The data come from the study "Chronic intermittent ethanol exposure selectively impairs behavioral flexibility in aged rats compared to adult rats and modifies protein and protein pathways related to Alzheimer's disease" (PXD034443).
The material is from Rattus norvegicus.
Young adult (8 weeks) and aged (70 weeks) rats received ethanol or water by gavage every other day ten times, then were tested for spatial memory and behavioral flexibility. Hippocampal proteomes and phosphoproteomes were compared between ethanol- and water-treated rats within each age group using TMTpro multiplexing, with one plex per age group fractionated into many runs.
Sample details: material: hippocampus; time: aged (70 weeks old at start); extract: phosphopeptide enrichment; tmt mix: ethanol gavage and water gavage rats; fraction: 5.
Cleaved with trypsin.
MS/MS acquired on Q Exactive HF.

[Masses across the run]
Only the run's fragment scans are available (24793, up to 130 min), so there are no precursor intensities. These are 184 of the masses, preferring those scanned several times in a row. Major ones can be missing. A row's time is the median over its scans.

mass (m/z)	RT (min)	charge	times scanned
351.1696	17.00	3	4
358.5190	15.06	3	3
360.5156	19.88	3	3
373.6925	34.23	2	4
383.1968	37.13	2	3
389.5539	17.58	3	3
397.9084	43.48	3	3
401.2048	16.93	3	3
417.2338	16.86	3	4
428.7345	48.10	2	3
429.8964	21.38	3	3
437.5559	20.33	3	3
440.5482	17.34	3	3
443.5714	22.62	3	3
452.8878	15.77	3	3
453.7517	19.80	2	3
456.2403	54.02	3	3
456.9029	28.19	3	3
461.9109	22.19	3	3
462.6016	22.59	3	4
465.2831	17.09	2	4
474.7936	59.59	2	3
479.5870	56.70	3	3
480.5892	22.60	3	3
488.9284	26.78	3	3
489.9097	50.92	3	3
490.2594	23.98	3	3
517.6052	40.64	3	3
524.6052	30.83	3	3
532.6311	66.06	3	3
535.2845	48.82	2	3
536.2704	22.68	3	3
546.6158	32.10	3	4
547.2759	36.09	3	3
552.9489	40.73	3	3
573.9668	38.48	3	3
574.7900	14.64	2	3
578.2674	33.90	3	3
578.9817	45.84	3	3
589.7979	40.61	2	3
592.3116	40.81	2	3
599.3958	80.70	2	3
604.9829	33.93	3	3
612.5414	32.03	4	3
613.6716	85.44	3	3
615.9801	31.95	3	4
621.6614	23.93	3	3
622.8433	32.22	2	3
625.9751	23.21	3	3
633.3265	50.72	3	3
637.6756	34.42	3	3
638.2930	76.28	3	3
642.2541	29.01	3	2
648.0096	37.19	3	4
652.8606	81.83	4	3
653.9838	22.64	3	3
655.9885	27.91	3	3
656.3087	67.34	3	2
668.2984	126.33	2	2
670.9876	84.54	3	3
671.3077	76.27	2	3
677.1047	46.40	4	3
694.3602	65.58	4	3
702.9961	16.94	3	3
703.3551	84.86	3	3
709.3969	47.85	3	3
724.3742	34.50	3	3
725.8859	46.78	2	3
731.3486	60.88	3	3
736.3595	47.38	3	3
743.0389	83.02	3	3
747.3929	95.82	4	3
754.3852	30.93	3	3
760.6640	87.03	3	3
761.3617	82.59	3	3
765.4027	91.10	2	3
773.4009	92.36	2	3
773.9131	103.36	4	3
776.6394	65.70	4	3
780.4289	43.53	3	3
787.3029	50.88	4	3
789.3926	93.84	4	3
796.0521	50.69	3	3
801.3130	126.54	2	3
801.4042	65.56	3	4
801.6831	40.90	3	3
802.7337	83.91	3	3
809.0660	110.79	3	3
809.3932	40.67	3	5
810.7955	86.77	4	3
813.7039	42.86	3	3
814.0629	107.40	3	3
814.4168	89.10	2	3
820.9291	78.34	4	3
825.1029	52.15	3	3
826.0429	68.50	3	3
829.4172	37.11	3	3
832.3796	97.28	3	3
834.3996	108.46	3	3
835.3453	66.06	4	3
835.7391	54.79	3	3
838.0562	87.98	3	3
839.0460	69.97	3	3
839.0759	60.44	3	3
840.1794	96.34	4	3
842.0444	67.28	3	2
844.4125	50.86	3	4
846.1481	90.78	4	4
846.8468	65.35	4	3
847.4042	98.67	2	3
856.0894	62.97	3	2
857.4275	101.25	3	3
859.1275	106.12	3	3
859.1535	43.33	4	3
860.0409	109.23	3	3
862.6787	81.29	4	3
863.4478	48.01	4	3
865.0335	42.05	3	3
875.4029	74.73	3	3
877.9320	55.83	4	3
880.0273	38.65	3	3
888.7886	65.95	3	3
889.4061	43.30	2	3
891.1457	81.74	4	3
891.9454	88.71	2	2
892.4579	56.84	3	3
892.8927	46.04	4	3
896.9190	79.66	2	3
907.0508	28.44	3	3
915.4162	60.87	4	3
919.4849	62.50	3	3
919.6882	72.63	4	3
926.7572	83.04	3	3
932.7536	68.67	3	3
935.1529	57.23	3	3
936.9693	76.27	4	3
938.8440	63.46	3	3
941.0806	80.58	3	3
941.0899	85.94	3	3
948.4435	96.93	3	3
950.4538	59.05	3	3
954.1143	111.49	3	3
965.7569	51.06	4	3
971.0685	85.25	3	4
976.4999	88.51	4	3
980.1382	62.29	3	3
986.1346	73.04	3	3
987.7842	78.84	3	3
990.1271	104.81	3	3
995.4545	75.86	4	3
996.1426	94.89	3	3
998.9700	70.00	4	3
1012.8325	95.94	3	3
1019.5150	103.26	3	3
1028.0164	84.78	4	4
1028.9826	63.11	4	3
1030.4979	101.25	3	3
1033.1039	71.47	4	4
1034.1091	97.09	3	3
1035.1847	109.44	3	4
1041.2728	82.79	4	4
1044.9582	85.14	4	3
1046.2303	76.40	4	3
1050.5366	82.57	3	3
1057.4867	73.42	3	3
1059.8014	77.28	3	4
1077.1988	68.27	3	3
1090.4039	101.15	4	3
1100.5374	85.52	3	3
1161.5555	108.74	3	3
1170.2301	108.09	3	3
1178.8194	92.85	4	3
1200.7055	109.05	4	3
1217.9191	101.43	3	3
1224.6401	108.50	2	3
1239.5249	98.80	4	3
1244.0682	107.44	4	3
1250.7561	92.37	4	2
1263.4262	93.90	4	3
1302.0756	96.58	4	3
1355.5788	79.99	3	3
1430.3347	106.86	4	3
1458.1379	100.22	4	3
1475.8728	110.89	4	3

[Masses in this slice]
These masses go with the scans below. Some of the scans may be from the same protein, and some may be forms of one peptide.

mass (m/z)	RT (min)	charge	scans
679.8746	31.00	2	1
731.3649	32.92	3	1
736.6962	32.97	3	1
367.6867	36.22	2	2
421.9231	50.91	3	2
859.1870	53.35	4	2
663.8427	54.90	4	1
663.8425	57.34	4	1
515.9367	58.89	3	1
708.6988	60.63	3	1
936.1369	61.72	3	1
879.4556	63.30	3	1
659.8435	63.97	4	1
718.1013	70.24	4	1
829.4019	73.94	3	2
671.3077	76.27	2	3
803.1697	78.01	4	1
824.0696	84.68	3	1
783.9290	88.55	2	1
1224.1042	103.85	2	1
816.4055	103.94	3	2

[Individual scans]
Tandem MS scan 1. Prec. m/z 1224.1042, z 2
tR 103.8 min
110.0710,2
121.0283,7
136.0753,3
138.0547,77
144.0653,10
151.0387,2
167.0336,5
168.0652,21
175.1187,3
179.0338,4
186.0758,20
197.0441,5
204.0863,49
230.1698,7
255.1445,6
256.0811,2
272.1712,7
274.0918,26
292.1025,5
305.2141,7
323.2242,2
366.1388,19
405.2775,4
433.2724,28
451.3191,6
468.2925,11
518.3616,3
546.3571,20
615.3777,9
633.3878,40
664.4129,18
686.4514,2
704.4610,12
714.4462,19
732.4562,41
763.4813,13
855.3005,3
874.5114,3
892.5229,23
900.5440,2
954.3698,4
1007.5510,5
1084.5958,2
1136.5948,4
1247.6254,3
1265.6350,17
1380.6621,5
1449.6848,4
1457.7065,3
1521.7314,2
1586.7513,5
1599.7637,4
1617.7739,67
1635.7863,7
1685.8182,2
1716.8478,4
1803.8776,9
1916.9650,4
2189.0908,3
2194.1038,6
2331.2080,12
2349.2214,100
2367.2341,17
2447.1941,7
Best match: [TMTpro]-QLSVPAS[Phospho]DEEDEVPVPVPR, probability 0.99
Fragment matches: 175.1187 is y1; 272.1712 is y2; 468.2925 is y4; 664.4129 is y6; 763.4813 is y7; 892.5229 is y8; 1007.5510 is y9; 1136.5948 is y10; 1265.6350 is y11; 1380.6621 is y12; 433.2724 is b1; 546.3571 is b2; 633.3878 is b3; 732.4562 is b4; 900.5440 is b6; 255.1445 is y2-NH3; 874.5114 is y8-H2O; 1247.6254 is y11-H2O; 1449.6848 is y13-H3PO4; 1617.7739 is y15-H3PO4; 1716.8478 is y16-H3PO4; 1803.8776 is y17-H3PO4; 1916.9650 is y18-H3PO4; 615.3777 is b3-H2O; 714.4462 is b4-H2O; 1084.5958 is b8-H3PO4; 1457.7065 is b11-H3PO4; 1586.7513 is b12-H3PO4; 1685.8182 is b13-H3PO4; 405.2775 is a1; 518.3616 is a2; 704.4610 is a4; 2447.1941 is precursor; 305.2141 is intact tag

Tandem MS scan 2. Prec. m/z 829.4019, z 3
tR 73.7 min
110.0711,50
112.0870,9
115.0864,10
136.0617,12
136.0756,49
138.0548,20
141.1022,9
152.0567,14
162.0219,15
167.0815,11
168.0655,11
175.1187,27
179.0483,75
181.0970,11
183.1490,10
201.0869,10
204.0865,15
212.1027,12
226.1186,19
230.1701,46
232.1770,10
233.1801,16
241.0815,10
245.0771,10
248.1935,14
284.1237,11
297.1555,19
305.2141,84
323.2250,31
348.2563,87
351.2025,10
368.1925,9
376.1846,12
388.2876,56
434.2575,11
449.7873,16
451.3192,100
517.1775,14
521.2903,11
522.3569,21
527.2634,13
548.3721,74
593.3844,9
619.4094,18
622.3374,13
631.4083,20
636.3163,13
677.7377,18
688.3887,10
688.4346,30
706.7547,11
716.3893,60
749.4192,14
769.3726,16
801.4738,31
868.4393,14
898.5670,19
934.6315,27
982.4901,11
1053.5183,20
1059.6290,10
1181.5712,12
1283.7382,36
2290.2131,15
Best match: [TMTpro]-SETM[Oxidation]VNAQQT[Phospho]PLGT[Phospho]PK[TMTpro], probability 0.99
Fragment matches: 451.3192 is y1; 548.3721 is y2; 521.2903 is b2; 622.3374 is b3; 769.3726 is b4; 868.4393 is b5; 982.4901 is b6; 1053.5183 is b7; 1181.5712 is b8; 631.4083 is y3-H3PO4; 688.4346 is y4-H3PO4; 898.5670 is y6-H3PO4; 449.7873 is y6-H3PO4++; 305.2141 is intact tag

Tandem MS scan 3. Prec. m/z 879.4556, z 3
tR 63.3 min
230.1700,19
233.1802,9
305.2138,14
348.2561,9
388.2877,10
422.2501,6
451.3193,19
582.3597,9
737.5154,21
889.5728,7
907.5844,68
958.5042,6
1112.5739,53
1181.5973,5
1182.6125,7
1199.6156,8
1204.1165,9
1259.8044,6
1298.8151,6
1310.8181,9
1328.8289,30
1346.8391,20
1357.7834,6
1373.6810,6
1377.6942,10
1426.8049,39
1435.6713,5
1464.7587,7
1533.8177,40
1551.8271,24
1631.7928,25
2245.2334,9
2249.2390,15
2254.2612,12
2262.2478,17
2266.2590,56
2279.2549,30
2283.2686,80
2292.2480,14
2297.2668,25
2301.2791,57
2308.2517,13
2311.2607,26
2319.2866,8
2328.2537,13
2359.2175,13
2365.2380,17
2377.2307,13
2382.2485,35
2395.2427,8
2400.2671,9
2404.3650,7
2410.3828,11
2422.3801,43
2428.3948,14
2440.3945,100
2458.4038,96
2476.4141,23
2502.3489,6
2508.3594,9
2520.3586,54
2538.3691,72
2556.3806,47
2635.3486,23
Best match: [TMTpro]-K[TMTpro]ST[Phospho]PVRS[Phospho]PGGSTMMK[TMTpro], probability 0.90 / [TMTpro]-K[TMTpro]S[Phospho]TPVRS[Phospho]PGGSTMMK[TMTpro], probability 0.05
Fragment matches (first sequence): 451.3193 is y1; 582.3597 is y2; 958.5042 is y6; 1112.5739 is y8; 1435.6713 is y10; 1631.7928 is y12; 737.5154 is b1; 1357.7834 is b6; 1181.5973 is y9-H3PO4; 1533.8177 is y12-H3PO4; 907.5844 is b3-H3PO4; 1259.8044 is b6-H3PO4; 1426.8049 is b7-H3PO4; 305.2138 is intact tag

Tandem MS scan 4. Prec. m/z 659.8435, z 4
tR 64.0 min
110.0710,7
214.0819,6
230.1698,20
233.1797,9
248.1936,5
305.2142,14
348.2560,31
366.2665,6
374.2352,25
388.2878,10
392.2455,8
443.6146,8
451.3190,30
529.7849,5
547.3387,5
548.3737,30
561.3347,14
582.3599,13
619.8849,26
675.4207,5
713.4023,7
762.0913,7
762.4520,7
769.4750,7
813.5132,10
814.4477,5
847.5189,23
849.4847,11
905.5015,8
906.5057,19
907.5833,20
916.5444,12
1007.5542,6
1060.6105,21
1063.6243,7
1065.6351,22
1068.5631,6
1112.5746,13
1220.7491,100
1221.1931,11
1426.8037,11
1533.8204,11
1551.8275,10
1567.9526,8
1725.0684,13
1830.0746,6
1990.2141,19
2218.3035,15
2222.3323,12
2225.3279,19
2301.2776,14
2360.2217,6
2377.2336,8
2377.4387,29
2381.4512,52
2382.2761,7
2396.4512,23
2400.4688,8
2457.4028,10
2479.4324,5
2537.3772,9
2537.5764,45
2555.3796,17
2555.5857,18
Same neutral mass as scan 3, in a different charge state. The peaks in common include that scan's y1, y2 and y8.
Best match: [TMTpro]-K[TMTpro]ST[Phospho]PVRS[Phospho]PGGSTMMK[TMTpro], probability 0.70 / [TMTpro]-K[TMTpro]S[Phospho]TPVRS[Phospho]PGGSTMMK[TMTpro], probability 0.20
Fragment matches (first sequence): 451.3190 is y1; 582.3599 is y2; 713.4023 is y3; 814.4477 is y4; 1112.5746 is y8; 1533.8204 is y12-H3PO4; 907.5833 is b3-H3PO4; 1426.8037 is b7-H3PO4; 305.2142 is intact tag

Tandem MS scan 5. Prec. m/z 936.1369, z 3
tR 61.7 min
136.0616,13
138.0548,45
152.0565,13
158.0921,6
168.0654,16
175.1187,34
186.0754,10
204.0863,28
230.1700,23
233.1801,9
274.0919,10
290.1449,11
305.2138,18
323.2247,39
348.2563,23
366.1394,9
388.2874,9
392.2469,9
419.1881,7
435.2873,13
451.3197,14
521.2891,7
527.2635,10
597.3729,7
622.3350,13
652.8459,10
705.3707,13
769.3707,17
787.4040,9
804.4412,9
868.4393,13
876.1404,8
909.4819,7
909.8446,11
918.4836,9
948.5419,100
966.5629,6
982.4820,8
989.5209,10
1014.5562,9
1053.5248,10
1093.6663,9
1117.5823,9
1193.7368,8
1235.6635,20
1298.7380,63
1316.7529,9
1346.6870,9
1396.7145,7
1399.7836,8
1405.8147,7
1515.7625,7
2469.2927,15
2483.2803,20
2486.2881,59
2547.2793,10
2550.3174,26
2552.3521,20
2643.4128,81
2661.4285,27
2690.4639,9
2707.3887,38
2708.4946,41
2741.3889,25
Against scan 2, this peptide measures about 320.20 Da heavier. Shared peaks include scan 2's b2, b3, b4, b5, b6 and b7.
Best match: [TMTpro]-SETM[Oxidation]VNAQQTPLGT[Phospho]PK[TMTpro]EN[Deamidated]R, probability 0.80 / something unlisted, probability 0.20
Fragment matches: 175.1187 is y1; 290.1449 is y2; 419.1881 is y3; 948.5419 is y5; 1396.7145 is y9; 392.2469 is b1; 521.2891 is b2; 622.3350 is b3; 769.3707 is b4; 868.4393 is b5; 982.4820 is b6; 1053.5248 is b7; 158.0921 is y1-NH3; 1298.7380 is y9-H3PO4; 1399.7836 is y10-H3PO4; 705.3707 is b4-CH4SO; 804.4412 is b5-CH4SO; 918.4836 is b6-CH4SO; 989.5209 is b7-CH4SO; 1117.5823 is b8-CH4SO; 1346.6870 is b10-CH4SO; 305.2138 is intact tag

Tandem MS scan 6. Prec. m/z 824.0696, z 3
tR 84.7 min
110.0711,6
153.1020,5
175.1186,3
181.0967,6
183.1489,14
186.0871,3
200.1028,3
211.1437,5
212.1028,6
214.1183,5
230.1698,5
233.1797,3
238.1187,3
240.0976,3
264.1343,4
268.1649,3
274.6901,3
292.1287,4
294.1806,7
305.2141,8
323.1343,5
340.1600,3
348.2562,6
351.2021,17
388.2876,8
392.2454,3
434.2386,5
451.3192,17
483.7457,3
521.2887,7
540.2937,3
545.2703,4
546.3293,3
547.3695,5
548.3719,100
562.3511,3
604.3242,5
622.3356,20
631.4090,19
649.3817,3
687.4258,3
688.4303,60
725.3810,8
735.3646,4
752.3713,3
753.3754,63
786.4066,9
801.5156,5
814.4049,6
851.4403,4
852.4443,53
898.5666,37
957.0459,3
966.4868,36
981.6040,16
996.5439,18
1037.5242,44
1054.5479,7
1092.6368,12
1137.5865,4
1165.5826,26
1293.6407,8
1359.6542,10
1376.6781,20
Against scan 2, this peptide measures about 16.00 Da lighter. The peaks in common include that scan's b2, b3, y1 and y2. Shifted by that mass: scan 2's b4 to 753.3754, b5 to 852.4443, b6 to 966.4868, b7 to 1037.5242, b8 to 1165.5826.
Best match: [TMTpro]-SETMVNAQQT[Phospho]PLGT[Phospho]PK[TMTpro], probability 0.99
Fragment matches: 451.3192 is y1; 548.3719 is y2; 274.6901 is y2++; 786.4066 is y4; 996.5439 is y6; 392.2454 is b1; 521.2887 is b2; 622.3356 is b3; 753.3754 is b4; 852.4443 is b5; 966.4868 is b6; 1037.5242 is b7; 1165.5826 is b8; 1293.6407 is b9; 631.4090 is y3-H3PO4; 688.4303 is y4-H3PO4; 801.5156 is y5-H3PO4; 898.5666 is y6-H3PO4; 540.2937 is y7-H3PO4++; 604.3242 is b3-H2O; 735.3646 is b4-H2O; 1376.6781 is b10-H3PO4; 725.3810 is a4; 1137.5865 is a8; 183.1489 is internal PL-CO; 186.0871 is internal NA; 200.1028 is internal AQ; 211.1437 is internal PL; 214.1183 is internal VN; 268.1649 is internal PLG; 305.2141 is intact tag

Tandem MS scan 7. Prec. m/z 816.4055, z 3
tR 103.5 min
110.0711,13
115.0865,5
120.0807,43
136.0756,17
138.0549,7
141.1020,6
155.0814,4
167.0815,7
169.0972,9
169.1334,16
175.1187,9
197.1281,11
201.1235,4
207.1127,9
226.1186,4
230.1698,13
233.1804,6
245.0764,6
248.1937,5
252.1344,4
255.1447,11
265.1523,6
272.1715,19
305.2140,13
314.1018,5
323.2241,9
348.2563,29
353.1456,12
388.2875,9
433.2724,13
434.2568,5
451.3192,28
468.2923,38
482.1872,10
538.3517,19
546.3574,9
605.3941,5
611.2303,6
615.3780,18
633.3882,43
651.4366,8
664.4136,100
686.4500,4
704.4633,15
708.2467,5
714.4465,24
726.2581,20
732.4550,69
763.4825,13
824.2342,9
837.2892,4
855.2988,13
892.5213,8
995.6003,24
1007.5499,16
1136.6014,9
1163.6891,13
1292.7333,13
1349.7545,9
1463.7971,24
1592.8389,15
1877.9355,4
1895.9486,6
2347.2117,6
Same neutral mass as scan 1, at another charge and at about the same time. Shared peaks include scan 1's y1, y2, y4, y6, y7, y8, y9 and y10.
Best match: [TMTpro]-QLSVPAS[Phospho]DEEDEVPVPVPR, probability 0.99
Fragment matches: 175.1187 is y1; 272.1715 is y2; 468.2923 is y4; 664.4136 is y6; 763.4825 is y7; 892.5213 is y8; 1007.5499 is y9; 1136.6014 is y10; 433.2724 is b1; 546.3574 is b2; 633.3882 is b3; 732.4550 is b4; 255.1447 is y2-NH3; 615.3780 is b3-H2O; 714.4465 is b4-H2O; 605.3941 is a3; 704.4633 is a4; 141.1020 is internal PA-CO; 169.0972 is internal PA; 169.1334 is internal VP-CO; 197.1281 is internal VP; 201.1235 is internal LS; 245.0764 is internal DE; 305.2140 is intact tag

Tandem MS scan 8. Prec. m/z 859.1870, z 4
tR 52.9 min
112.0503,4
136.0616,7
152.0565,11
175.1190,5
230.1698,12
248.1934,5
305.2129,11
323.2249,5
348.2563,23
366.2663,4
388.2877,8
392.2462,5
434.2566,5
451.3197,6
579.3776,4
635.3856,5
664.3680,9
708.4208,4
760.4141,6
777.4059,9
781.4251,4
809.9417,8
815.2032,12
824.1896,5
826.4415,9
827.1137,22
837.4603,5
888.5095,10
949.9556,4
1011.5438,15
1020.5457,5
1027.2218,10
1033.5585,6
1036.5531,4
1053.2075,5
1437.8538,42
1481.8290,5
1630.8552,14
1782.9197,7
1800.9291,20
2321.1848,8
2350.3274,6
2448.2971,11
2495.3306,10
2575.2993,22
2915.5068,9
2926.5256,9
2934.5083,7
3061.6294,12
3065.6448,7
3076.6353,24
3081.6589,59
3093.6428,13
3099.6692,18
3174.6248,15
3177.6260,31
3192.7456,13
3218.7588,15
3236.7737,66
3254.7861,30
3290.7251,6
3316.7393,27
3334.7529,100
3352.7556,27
Best match: [TMTpro]-ENSAAPSPIRPHS[Phospho]TS[Phospho]PAK[TMTpro]EEQK[TMTpro], probability 0.70 / [TMTpro]-ENSAAPSPIRPHST[Phospho]S[Phospho]PAK[TMTpro]EEQK[TMTpro], probability 0.15 / something unlisted, probability 0.15
Fragment matches (first sequence): 451.3197 is y1; 579.3776 is y2; 708.4208 is y3; 837.4603 is y4; 635.3856 is y5++; 1437.8538 is y7; 434.2566 is b1; 777.4059 is b5; 664.3680 is b10++; 781.4251 is b12++; 1630.8552 is b13-H3PO4; 949.9556 is b15-H3PO4++; 305.2129 is intact tag

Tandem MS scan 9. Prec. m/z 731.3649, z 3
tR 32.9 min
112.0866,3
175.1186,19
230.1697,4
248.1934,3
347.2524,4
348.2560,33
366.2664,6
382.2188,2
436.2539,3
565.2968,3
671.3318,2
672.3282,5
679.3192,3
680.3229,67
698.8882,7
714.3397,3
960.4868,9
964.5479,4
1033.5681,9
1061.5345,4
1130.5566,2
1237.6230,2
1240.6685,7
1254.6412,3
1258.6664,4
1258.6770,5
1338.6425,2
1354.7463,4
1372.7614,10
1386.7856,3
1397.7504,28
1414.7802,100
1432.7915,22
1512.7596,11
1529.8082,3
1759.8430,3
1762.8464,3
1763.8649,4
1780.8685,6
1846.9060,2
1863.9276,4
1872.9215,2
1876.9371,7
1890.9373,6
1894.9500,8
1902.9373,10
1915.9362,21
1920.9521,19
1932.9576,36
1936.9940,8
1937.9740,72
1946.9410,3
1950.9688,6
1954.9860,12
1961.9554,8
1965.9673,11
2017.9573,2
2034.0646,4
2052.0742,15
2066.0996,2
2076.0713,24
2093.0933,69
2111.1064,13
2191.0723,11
Best match: [TMTpro]-MEDPQRS[Phospho]QNK[TMTpro]DR, probability 0.99
Fragment matches: 175.1186 is y1; 964.5479 is y5; 1512.7596 is y9; 436.2539 is b1; 565.2968 is b2; 680.3229 is b3; 1061.5345 is b6; 1902.9373 is b10; 2017.9573 is b11; 1033.5681 is y6-H3PO4; 1414.7802 is y9-H3PO4; 1529.8082 is y10-H3PO4; 1130.5566 is b7-H3PO4; 960.4868 is b11-H3PO4++; 382.2188 is internal PQR; 112.0866 is Imm-R-NH3

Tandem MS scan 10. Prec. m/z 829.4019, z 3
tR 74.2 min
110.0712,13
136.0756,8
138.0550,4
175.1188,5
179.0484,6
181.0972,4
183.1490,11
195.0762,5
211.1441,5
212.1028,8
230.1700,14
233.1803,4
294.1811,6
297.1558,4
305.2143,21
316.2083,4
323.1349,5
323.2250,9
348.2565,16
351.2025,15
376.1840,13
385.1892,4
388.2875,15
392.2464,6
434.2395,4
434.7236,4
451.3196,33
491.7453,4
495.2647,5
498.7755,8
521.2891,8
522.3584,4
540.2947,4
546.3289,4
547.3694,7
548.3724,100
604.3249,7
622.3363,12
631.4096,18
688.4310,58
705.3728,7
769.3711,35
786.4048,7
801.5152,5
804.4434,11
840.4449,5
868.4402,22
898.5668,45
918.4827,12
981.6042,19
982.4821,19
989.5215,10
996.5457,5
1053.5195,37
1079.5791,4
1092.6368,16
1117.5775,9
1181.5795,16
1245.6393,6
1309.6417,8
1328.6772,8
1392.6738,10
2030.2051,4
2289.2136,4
The same precursor as scan 2 and at about the same time. Shared peaks include scan 2's b3, b4, b5, b6, b7, b8, y1 and y2.
Best match: [TMTpro]-SETM[Oxidation]VNAQQT[Phospho]PLGT[Phospho]PK[TMTpro], probability 0.99
Fragment matches: 451.3196 is y1; 548.3724 is y2; 786.4048 is y4; 996.5457 is y6; 498.7755 is y6++; 392.2464 is b1; 521.2891 is b2; 622.3363 is b3; 769.3711 is b4; 868.4402 is b5; 982.4821 is b6; 1053.5195 is b7; 1181.5795 is b8; 1309.6417 is b9; 631.4096 is y3-H3PO4; 316.2083 is y3-H3PO4++; 688.4310 is y4-H3PO4; 801.5152 is y5-H3PO4; 898.5668 is y6-H3PO4; 1079.5791 is y7-H3PO4; 540.2947 is y7-H3PO4++; 604.3249 is b3-H2O; 705.3728 is b4-CH4SO; 804.4434 is b5-CH4SO; 918.4827 is b6-CH4SO; 989.5215 is b7-CH4SO; 1117.5775 is b8-CH4SO; 1245.6393 is b9-CH4SO; 1392.6738 is b10-H3PO4; 840.4449 is a5; 183.1490 is internal PL-CO; 211.1441 is internal PL; 305.2143 is intact tag

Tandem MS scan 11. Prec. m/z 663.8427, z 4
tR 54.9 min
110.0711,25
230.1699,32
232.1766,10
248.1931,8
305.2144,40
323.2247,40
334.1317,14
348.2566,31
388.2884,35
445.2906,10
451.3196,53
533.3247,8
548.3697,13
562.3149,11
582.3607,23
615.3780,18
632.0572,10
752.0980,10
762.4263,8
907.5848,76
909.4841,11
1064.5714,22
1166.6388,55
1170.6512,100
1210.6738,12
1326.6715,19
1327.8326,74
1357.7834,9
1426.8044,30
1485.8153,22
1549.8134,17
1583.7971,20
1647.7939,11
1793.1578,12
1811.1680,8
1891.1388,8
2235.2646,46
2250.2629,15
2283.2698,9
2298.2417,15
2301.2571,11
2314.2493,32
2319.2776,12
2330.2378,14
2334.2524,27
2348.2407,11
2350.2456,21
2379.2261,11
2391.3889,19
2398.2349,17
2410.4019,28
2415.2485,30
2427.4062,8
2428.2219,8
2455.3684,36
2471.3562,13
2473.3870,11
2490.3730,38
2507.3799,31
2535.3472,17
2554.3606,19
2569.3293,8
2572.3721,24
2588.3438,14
Against scan 3, this peptide measures about 16.00 Da heavier. Recurring here: scan 3's b6, y1 and y2. Moved by the same mass: that scan's y12 to 1647.7939.
Best match: [TMTpro]-K[TMTpro]ST[Phospho]PVRS[Phospho]PGGSTM[Oxidation]MK[TMTpro], probability 0.75 / [TMTpro]-K[TMTpro]S[Phospho]TPVRS[Phospho]PGGSTM[Oxidation]MK[TMTpro], probability 0.10
Fragment matches (first sequence): 451.3196 is y1; 582.3607 is y2; 1647.7939 is y12; 1357.7834 is b6; 1064.5714 is y8-CH4SO; 1549.8134 is y12-H3PO4; 1583.7971 is y12-CH4SO; 907.5848 is b3-H3PO4; 1426.8044 is b7-H3PO4; 762.4263 is b8-H3PO4++; 1326.6715 is precursor++; 305.2144 is intact tag

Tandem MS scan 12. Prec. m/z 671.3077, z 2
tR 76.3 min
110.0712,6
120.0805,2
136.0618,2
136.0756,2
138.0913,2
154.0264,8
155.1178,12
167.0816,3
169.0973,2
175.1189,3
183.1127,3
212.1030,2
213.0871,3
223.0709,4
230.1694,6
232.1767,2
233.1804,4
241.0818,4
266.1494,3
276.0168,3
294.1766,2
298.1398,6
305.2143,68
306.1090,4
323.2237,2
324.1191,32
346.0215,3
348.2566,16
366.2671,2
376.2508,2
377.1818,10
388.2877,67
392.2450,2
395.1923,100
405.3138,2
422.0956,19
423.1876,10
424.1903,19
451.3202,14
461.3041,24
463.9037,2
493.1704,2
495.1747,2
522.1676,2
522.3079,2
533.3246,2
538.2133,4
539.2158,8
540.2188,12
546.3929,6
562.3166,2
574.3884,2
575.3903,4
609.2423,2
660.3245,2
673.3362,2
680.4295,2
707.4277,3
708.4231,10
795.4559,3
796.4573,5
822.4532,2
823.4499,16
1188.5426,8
Best match: unassigned

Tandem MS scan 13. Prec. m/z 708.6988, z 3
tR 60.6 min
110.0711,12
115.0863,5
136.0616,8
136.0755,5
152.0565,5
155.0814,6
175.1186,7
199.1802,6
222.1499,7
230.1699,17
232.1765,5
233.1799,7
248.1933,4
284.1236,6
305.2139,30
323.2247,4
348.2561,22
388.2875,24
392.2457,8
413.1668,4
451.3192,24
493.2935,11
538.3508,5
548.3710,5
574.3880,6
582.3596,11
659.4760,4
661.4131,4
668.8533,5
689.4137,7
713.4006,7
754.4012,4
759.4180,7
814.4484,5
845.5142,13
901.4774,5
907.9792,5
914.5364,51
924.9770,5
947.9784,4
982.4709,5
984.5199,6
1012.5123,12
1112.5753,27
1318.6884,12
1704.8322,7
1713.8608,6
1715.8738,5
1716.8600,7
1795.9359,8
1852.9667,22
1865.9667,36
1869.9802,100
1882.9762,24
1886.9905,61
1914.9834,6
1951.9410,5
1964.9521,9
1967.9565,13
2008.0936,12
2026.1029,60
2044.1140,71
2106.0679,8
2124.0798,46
Against scan 3, this peptide measures about 512.27 Da lighter. Recurring here: that scan's y1, y2 and y8. Shifted by that mass: scan 3's b6 to 845.5142 (b5 here).
Best match: [TMTpro]-STPVRS[Phospho]PGGSTMMK[TMTpro], probability 0.99
Fragment matches: 451.3192 is y1; 582.3596 is y2; 713.4006 is y3; 814.4484 is y4; 901.4774 is y5; 1112.5753 is y8; 392.2457 is b1; 493.2935 is b2; 689.4137 is b4; 845.5142 is b5; 1012.5123 is b6; 914.5364 is b6-H3PO4; 984.5199 is a6; 2124.0798 is precursor; 305.2139 is intact tag

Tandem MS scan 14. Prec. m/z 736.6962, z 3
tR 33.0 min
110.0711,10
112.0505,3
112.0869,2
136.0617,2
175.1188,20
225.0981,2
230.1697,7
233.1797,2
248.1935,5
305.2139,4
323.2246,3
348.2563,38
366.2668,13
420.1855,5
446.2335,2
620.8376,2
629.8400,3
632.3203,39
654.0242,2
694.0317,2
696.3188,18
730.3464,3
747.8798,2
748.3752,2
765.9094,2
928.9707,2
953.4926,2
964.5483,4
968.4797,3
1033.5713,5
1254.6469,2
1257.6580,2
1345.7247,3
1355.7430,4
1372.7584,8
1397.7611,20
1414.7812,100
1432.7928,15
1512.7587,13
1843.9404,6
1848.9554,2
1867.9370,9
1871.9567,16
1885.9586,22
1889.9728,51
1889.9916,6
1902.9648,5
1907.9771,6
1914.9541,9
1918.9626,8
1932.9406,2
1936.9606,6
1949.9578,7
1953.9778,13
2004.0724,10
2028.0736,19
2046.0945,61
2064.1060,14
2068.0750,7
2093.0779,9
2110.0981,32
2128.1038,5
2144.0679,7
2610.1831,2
Compared with scan 9, the neutral mass is about 15.99 Da heavier. Shared peaks include scan 9's y1, y5 and y9. Shifted by that mass: that scan's b3 to 696.3188.
Best match: [TMTpro]-M[Oxidation]EDPQRS[Phospho]QNK[TMTpro]DR, probability 0.90
Fragment matches: 175.1188 is y1; 964.5483 is y5; 1512.7587 is y9; 696.3188 is b3; 1033.5713 is y6-H3PO4; 1414.7812 is y9-H3PO4; 747.8798 is y9-H2O++; 748.3752 is y9-NH3++; 632.3203 is b3-CH4SO; 112.0869 is Imm-R-NH3; 305.2139 is intact tag

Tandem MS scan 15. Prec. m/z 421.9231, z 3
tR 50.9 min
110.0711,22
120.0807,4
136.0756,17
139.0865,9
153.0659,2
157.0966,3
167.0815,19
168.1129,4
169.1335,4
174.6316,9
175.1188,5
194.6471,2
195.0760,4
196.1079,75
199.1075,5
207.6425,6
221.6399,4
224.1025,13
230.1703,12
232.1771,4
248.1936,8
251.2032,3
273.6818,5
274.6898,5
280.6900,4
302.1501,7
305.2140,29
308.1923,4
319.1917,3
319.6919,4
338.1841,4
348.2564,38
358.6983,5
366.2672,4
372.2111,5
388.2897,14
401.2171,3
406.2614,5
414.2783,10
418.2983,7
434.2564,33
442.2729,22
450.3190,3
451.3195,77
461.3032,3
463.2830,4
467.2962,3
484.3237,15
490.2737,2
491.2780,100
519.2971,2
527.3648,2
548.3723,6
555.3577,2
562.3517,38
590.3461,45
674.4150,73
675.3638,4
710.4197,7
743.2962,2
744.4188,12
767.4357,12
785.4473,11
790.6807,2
Best match: not identified

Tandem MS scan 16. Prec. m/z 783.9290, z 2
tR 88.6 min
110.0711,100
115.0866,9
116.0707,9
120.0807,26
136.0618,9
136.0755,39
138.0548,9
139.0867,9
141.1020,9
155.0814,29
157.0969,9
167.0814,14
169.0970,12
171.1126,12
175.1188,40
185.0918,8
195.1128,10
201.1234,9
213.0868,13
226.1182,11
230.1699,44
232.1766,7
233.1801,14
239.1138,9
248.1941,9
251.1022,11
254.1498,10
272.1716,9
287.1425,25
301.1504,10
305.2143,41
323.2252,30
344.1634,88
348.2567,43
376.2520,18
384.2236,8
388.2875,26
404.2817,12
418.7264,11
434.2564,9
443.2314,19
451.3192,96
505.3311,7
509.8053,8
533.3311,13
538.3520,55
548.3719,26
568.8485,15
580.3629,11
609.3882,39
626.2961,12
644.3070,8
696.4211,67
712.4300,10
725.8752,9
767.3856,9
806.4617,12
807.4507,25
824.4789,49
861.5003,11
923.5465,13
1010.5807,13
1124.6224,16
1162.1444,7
Best match: [Acetyl]-MIGVNSVQSASK[TMTpro], probability 0.99
Fragment matches: 451.3192 is y1; 538.3520 is y2; 609.3882 is y3; 696.4211 is y4; 824.4789 is y5; 923.5465 is y6; 1010.5807 is y7; 1124.6224 is y8; 287.1425 is b2; 344.1634 is b3; 443.2314 is b4; 644.3070 is b6; 806.4617 is y5-H2O; 807.4507 is y5-NH3; 626.2961 is b6-H2O; 301.1504 is internal VNS; 384.2236 is internal IGVN; 305.2143 is intact tag

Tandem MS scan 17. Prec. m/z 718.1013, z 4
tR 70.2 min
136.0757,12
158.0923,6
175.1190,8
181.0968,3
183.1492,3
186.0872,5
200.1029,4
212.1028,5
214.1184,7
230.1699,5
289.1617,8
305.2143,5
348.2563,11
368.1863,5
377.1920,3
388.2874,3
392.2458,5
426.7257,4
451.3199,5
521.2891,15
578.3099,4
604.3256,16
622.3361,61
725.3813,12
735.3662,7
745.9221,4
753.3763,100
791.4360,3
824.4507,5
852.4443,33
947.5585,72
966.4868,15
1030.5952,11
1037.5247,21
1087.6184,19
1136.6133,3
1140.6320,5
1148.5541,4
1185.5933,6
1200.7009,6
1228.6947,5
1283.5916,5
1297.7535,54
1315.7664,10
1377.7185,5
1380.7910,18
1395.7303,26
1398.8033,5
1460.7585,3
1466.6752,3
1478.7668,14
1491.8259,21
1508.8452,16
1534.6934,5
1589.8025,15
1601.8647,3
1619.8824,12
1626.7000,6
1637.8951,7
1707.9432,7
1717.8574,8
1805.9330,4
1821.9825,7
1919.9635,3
Against scan 6, the neutral mass is about 399.19 Da heavier. The peaks in common include scan 6's b1, b2, b3, b4, b5, b6 and b7. Shifted by that mass: scan 6's y2 to 947.5585 (y5 here), y4 to 1185.5933 (y7 here), y6 to 1395.7303 (y9 here).
Best match: [TMTpro]-SETMVNAQQT[Phospho]PLGT[Phospho]PK[TMTpro]ENR, probability 0.99
Fragment matches: 175.1190 is y1; 289.1617 is y2; 947.5585 is y5; 1185.5933 is y7; 1395.7303 is y9; 392.2458 is b1; 521.2891 is b2; 622.3361 is b3; 753.3763 is b4; 852.4443 is b5; 966.4868 is b6; 1037.5247 is b7; 158.0923 is y1-NH3; 1030.5952 is y6-H3PO4; 1087.6184 is y7-H3PO4; 1200.7009 is y8-H3PO4; 1297.7535 is y9-H3PO4; 1377.7185 is y9-H2O; 1478.7668 is y10-H3PO4; 1805.9330 is y13-H3PO4; 1919.9635 is y14-H3PO4; 604.3256 is b3-H2O; 735.3662 is b4-H2O; 1148.5541 is b8-NH3; 725.3813 is a4; 824.4507 is a5; 186.0872 is internal NA; 200.1029 is internal AQ; 214.1184 is internal VN; 305.2143 is intact tag

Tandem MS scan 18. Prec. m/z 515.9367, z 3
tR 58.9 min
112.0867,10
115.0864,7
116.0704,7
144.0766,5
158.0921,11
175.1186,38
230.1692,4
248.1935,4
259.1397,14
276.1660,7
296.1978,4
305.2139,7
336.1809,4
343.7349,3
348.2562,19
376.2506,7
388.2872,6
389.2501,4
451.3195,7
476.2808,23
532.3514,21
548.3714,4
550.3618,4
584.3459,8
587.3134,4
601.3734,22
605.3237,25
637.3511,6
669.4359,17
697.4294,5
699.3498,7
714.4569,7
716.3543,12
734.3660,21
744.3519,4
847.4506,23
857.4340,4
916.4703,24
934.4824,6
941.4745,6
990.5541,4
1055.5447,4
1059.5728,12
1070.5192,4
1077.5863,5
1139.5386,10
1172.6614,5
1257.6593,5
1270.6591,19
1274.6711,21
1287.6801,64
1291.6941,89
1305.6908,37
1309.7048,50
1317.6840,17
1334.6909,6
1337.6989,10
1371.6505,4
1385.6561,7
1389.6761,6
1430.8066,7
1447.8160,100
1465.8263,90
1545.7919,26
Best match: [TMTpro]-ARS[Phospho]LEESITR, probability 0.99
Fragment matches: 175.1186 is y1; 276.1660 is y2; 389.2501 is y3; 476.2808 is y4; 605.3237 is y5; 734.3660 is y6; 847.4506 is y7; 376.2506 is b1; 532.3514 is b2; 699.3498 is b3; 941.4745 is b5; 1070.5192 is b6; 158.0921 is y1-NH3; 259.1397 is y2-NH3; 587.3134 is y5-H2O; 716.3543 is y6-H2O; 916.4703 is y8-H3PO4; 601.3734 is b3-H3PO4; 714.4569 is b4-H3PO4; 1059.5728 is b7-H3PO4; 1139.5386 is b7-H2O; 1172.6614 is b8-H3PO4; 637.3511 is b9-H3PO4++; 348.2562 is a1; 1545.7919 is precursor; 112.0867 is Imm-R-NH3; 305.2139 is intact tag

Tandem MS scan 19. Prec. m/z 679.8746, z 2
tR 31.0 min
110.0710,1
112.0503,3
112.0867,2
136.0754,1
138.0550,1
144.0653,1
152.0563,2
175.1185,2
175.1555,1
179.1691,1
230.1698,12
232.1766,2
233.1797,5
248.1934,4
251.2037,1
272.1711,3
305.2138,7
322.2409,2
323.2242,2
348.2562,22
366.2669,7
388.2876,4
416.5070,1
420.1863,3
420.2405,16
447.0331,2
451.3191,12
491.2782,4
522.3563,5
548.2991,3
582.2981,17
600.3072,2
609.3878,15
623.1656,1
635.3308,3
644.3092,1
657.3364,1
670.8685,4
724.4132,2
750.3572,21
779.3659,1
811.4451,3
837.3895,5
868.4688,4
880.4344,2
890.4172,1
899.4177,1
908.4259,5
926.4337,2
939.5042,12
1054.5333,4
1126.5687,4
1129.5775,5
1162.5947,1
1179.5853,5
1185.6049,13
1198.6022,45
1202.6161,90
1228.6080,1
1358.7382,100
Best match: [TMTpro]-DAGSDSAK[TMTpro], probability 0.99
Fragment matches: 451.3191 is y1; 522.3563 is y2; 609.3878 is y3; 724.4132 is y4; 811.4451 is y5; 868.4688 is y6; 939.5042 is y7; 420.2405 is b1; 491.2782 is b2; 548.2991 is b3; 635.3308 is b4; 750.3572 is b5; 837.3895 is b6; 908.4259 is b7; 890.4172 is b7-H2O; 880.4344 is a7; 670.8685 is precursor-H2O++; 1358.7382 is precursor; 305.2138 is intact tag

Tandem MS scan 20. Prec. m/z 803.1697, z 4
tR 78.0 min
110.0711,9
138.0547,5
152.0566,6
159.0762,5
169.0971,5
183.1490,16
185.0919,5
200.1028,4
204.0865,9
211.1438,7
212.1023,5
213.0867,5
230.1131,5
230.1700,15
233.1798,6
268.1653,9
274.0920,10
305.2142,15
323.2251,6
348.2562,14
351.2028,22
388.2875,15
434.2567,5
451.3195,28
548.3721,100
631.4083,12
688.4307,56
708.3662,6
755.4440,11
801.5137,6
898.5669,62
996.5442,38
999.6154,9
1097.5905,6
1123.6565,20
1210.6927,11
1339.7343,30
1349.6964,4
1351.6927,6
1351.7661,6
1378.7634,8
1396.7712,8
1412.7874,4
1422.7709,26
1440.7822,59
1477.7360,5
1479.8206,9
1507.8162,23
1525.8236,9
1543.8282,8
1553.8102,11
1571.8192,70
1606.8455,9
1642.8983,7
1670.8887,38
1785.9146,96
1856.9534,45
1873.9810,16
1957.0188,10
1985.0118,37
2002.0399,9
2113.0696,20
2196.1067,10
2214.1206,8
Against scan 6, the neutral mass is about 739.46 Da heavier. Shared peaks include that scan's y1, y2 and y6.
Best match: [TMTpro]-EEQK[TMTpro]SETMVN[Deamidated]AQQTPLGT[Phospho]PK[TMTpro], probability 0.85 / something unlisted, probability 0.15
Fragment matches: 451.3195 is y1; 548.3721 is y2; 996.5442 is y6; 1097.5905 is y7; 434.2567 is b1; 1123.6565 is b4; 1210.6927 is b5; 1339.7343 is b6; 1440.7822 is b7; 1571.8192 is b8; 1670.8887 is b9; 1785.9146 is b10; 1856.9534 is b11; 1985.0118 is b12; 2113.0696 is b13; 2214.1206 is b14; 631.4083 is y3-H3PO4; 688.4307 is y4-H3PO4; 801.5137 is y5-H3PO4; 898.5669 is y6-H3PO4; 999.6154 is y7-H3PO4; 1422.7709 is b7-H2O; 1553.8102 is b8-H2O; 2196.1067 is b14-H2O; 1412.7874 is a7; 1543.8282 is a8; 1642.8983 is a9; 1957.0188 is a12; 183.1490 is internal PL-CO; 200.1028 is internal AQ; 211.1438 is internal PL; 212.1023 is internal QT-H2O; 230.1131 is internal QT; 268.1653 is internal PLG; 305.2142 is intact tag

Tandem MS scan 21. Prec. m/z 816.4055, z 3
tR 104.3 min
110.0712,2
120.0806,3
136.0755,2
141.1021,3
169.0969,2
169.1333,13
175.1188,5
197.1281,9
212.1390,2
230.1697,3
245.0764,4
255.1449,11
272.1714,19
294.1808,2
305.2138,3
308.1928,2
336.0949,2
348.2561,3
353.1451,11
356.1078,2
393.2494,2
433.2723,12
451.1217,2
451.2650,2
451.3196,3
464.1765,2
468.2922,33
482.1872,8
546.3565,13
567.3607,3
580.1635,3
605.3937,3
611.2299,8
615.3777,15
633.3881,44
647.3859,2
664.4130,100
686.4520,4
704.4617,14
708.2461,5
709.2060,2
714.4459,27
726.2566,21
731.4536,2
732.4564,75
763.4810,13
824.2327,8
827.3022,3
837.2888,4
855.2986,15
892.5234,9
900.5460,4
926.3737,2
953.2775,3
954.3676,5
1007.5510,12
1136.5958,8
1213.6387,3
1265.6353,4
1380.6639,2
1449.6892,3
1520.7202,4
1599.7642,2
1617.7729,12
The same precursor as scan 7. Shared peaks include that scan's y1, y2, y4, y6, y7, y8, y9 and y10.
Best match: [TMTpro]-QLSVPAS[Phospho]DEEDEVPVPVPR, probability 0.99
Fragment matches: 175.1188 is y1; 272.1714 is y2; 468.2922 is y4; 567.3607 is y5; 664.4130 is y6; 763.4810 is y7; 892.5234 is y8; 1007.5510 is y9; 1136.5958 is y10; 1265.6353 is y11; 1380.6639 is y12; 433.2723 is b1; 546.3565 is b2; 633.3881 is b3; 732.4564 is b4; 900.5460 is b6; 255.1449 is y2-NH3; 451.2650 is y4-NH3; 647.3859 is y6-NH3; 1449.6892 is y13-H3PO4; 1520.7202 is y14-H3PO4; 1617.7729 is y15-H3PO4; 615.3777 is b3-H2O; 714.4459 is b4-H2O; 1213.6387 is b9-H3PO4; 605.3937 is a3; 704.4617 is a4; 141.1021 is internal PA-CO; 169.0969 is internal PA; 169.1333 is internal VP-CO; 197.1281 is internal VP; 245.0764 is internal DE; 294.1808 is internal PVP; 336.0949 is internal PAS[Phospho]; 393.2494 is internal VPVP; 451.1217 is internal PAS[Phospho]D; 580.1635 is internal PAS[Phospho]DE; 709.2060 is internal PAS[Phospho]DEE; 305.2138 is intact tag

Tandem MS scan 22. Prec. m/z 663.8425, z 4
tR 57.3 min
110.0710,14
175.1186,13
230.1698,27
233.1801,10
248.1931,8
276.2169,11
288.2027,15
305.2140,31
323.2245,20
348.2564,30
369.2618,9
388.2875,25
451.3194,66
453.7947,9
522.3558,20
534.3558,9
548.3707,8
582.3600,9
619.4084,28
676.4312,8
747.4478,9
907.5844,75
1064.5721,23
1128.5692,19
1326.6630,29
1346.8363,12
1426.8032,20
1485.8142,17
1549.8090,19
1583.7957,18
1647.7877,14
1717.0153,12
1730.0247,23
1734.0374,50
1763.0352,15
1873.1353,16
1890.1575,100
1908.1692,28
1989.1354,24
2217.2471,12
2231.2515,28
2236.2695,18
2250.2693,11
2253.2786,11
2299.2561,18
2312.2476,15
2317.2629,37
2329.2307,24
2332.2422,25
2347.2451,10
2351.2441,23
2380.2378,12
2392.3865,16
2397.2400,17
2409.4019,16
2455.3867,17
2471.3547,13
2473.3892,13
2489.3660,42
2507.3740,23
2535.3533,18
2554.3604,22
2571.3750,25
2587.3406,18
Relative to scan 3, the neutral mass is about 16.00 Da heavier. Recurring here: that scan's y1 and y2. Shifted by that mass: that scan's y8 to 1128.5692, y12 to 1647.7877.
Best match: [TMTpro]-K[TMTpro]ST[Phospho]PVRS[Phospho]PGGSTM[Oxidation]MK[TMTpro], probability 0.70 / [TMTpro]-K[TMTpro]S[Phospho]TPVRS[Phospho]PGGSTM[Oxidation]MK[TMTpro], probability 0.10 / something unlisted, probability 0.20
Fragment matches (first sequence): 451.3194 is y1; 582.3600 is y2; 1128.5692 is y8; 1647.7877 is y12; 369.2618 is b1++; 1064.5721 is y8-CH4SO; 1549.8090 is y12-H3PO4; 1583.7957 is y12-CH4SO; 907.5844 is b3-H3PO4; 1426.8032 is b7-H3PO4; 305.2140 is intact tag

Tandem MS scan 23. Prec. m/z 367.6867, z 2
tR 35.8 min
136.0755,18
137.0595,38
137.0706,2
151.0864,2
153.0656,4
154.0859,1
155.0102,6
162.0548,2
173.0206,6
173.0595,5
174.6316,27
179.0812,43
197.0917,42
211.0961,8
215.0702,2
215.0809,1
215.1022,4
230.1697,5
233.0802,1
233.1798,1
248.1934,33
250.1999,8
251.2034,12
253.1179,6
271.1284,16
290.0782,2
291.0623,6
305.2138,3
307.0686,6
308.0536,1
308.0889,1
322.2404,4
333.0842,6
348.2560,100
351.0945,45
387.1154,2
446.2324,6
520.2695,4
Best match: no peptide assigned

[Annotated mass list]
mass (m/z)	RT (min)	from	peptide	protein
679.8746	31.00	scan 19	[TMTpro]-DAGSDSAK[TMTpro]	P4hb
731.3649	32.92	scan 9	[TMTpro]-MEDPQRS[Phospho]QNK[TMTpro]DR	Ngef
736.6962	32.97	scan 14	[TMTpro]-M[Oxidation]EDPQRS[Phospho]QNK[TMTpro]DR	Ngef
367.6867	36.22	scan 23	unassigned	-
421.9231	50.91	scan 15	unassigned	-
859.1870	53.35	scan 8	[TMTpro]-ENSAAPSPIRPHS[Phospho]TS[Phospho]PAK[TMTpro]EEQK[TMTpro] (site uncertain)	Palm
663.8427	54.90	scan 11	[TMTpro]-K[TMTpro]ST[Phospho]PVRS[Phospho]PGGSTM[Oxidation]MK[TMTpro] (site uncertain)	Palm
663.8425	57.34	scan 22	[TMTpro]-K[TMTpro]ST[Phospho]PVRS[Phospho]PGGSTM[Oxidation]MK[TMTpro] (site uncertain)	Palm
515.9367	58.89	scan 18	[TMTpro]-ARS[Phospho]LEESITR	Palm
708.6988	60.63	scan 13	[TMTpro]-STPVRS[Phospho]PGGSTMMK[TMTpro]	Palm
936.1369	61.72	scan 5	[TMTpro]-SETM[Oxidation]VNAQQTPLGT[Phospho]PK[TMTpro]EN[Deamidated]R (uncertain)	Palm, if the peptide is right
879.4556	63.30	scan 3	[TMTpro]-K[TMTpro]ST[Phospho]PVRS[Phospho]PGGSTMMK[TMTpro] (site uncertain)	Palm
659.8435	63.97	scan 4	[TMTpro]-K[TMTpro]ST[Phospho]PVRS[Phospho]PGGSTMMK[TMTpro] (site uncertain)	Palm
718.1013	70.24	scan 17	[TMTpro]-SETMVNAQQT[Phospho]PLGT[Phospho]PK[TMTpro]ENR	Palm
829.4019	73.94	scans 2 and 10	[TMTpro]-SETM[Oxidation]VNAQQT[Phospho]PLGT[Phospho]PK[TMTpro]	Palm
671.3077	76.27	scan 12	unassigned	-
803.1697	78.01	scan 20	[TMTpro]-EEQK[TMTpro]SETMVN[Deamidated]AQQTPLGT[Phospho]PK[TMTpro]	Palm
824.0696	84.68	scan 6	[TMTpro]-SETMVNAQQT[Phospho]PLGT[Phospho]PK[TMTpro]	Palm
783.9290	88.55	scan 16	[Acetyl]-MIGVNSVQSASK[TMTpro]	Psd3
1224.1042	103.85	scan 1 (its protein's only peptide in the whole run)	[TMTpro]-QLSVPAS[Phospho]DEEDEVPVPVPR	Abcf1 (rests on one peptide)
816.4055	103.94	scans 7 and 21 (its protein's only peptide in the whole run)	[TMTpro]-QLSVPAS[Phospho]DEEDEVPVPVPR	Abcf1 (rests on one peptide)

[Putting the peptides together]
- Scans 2, 3, 4, 6, 8, 10, 11, 13, 17, 18, 20 and 22: 7 peptides of Paralemmin-1 (Palm, Q920Q0). These scans cover residues 81-90 and 110-165 of its 383 residues. Scan 5 may belong here too.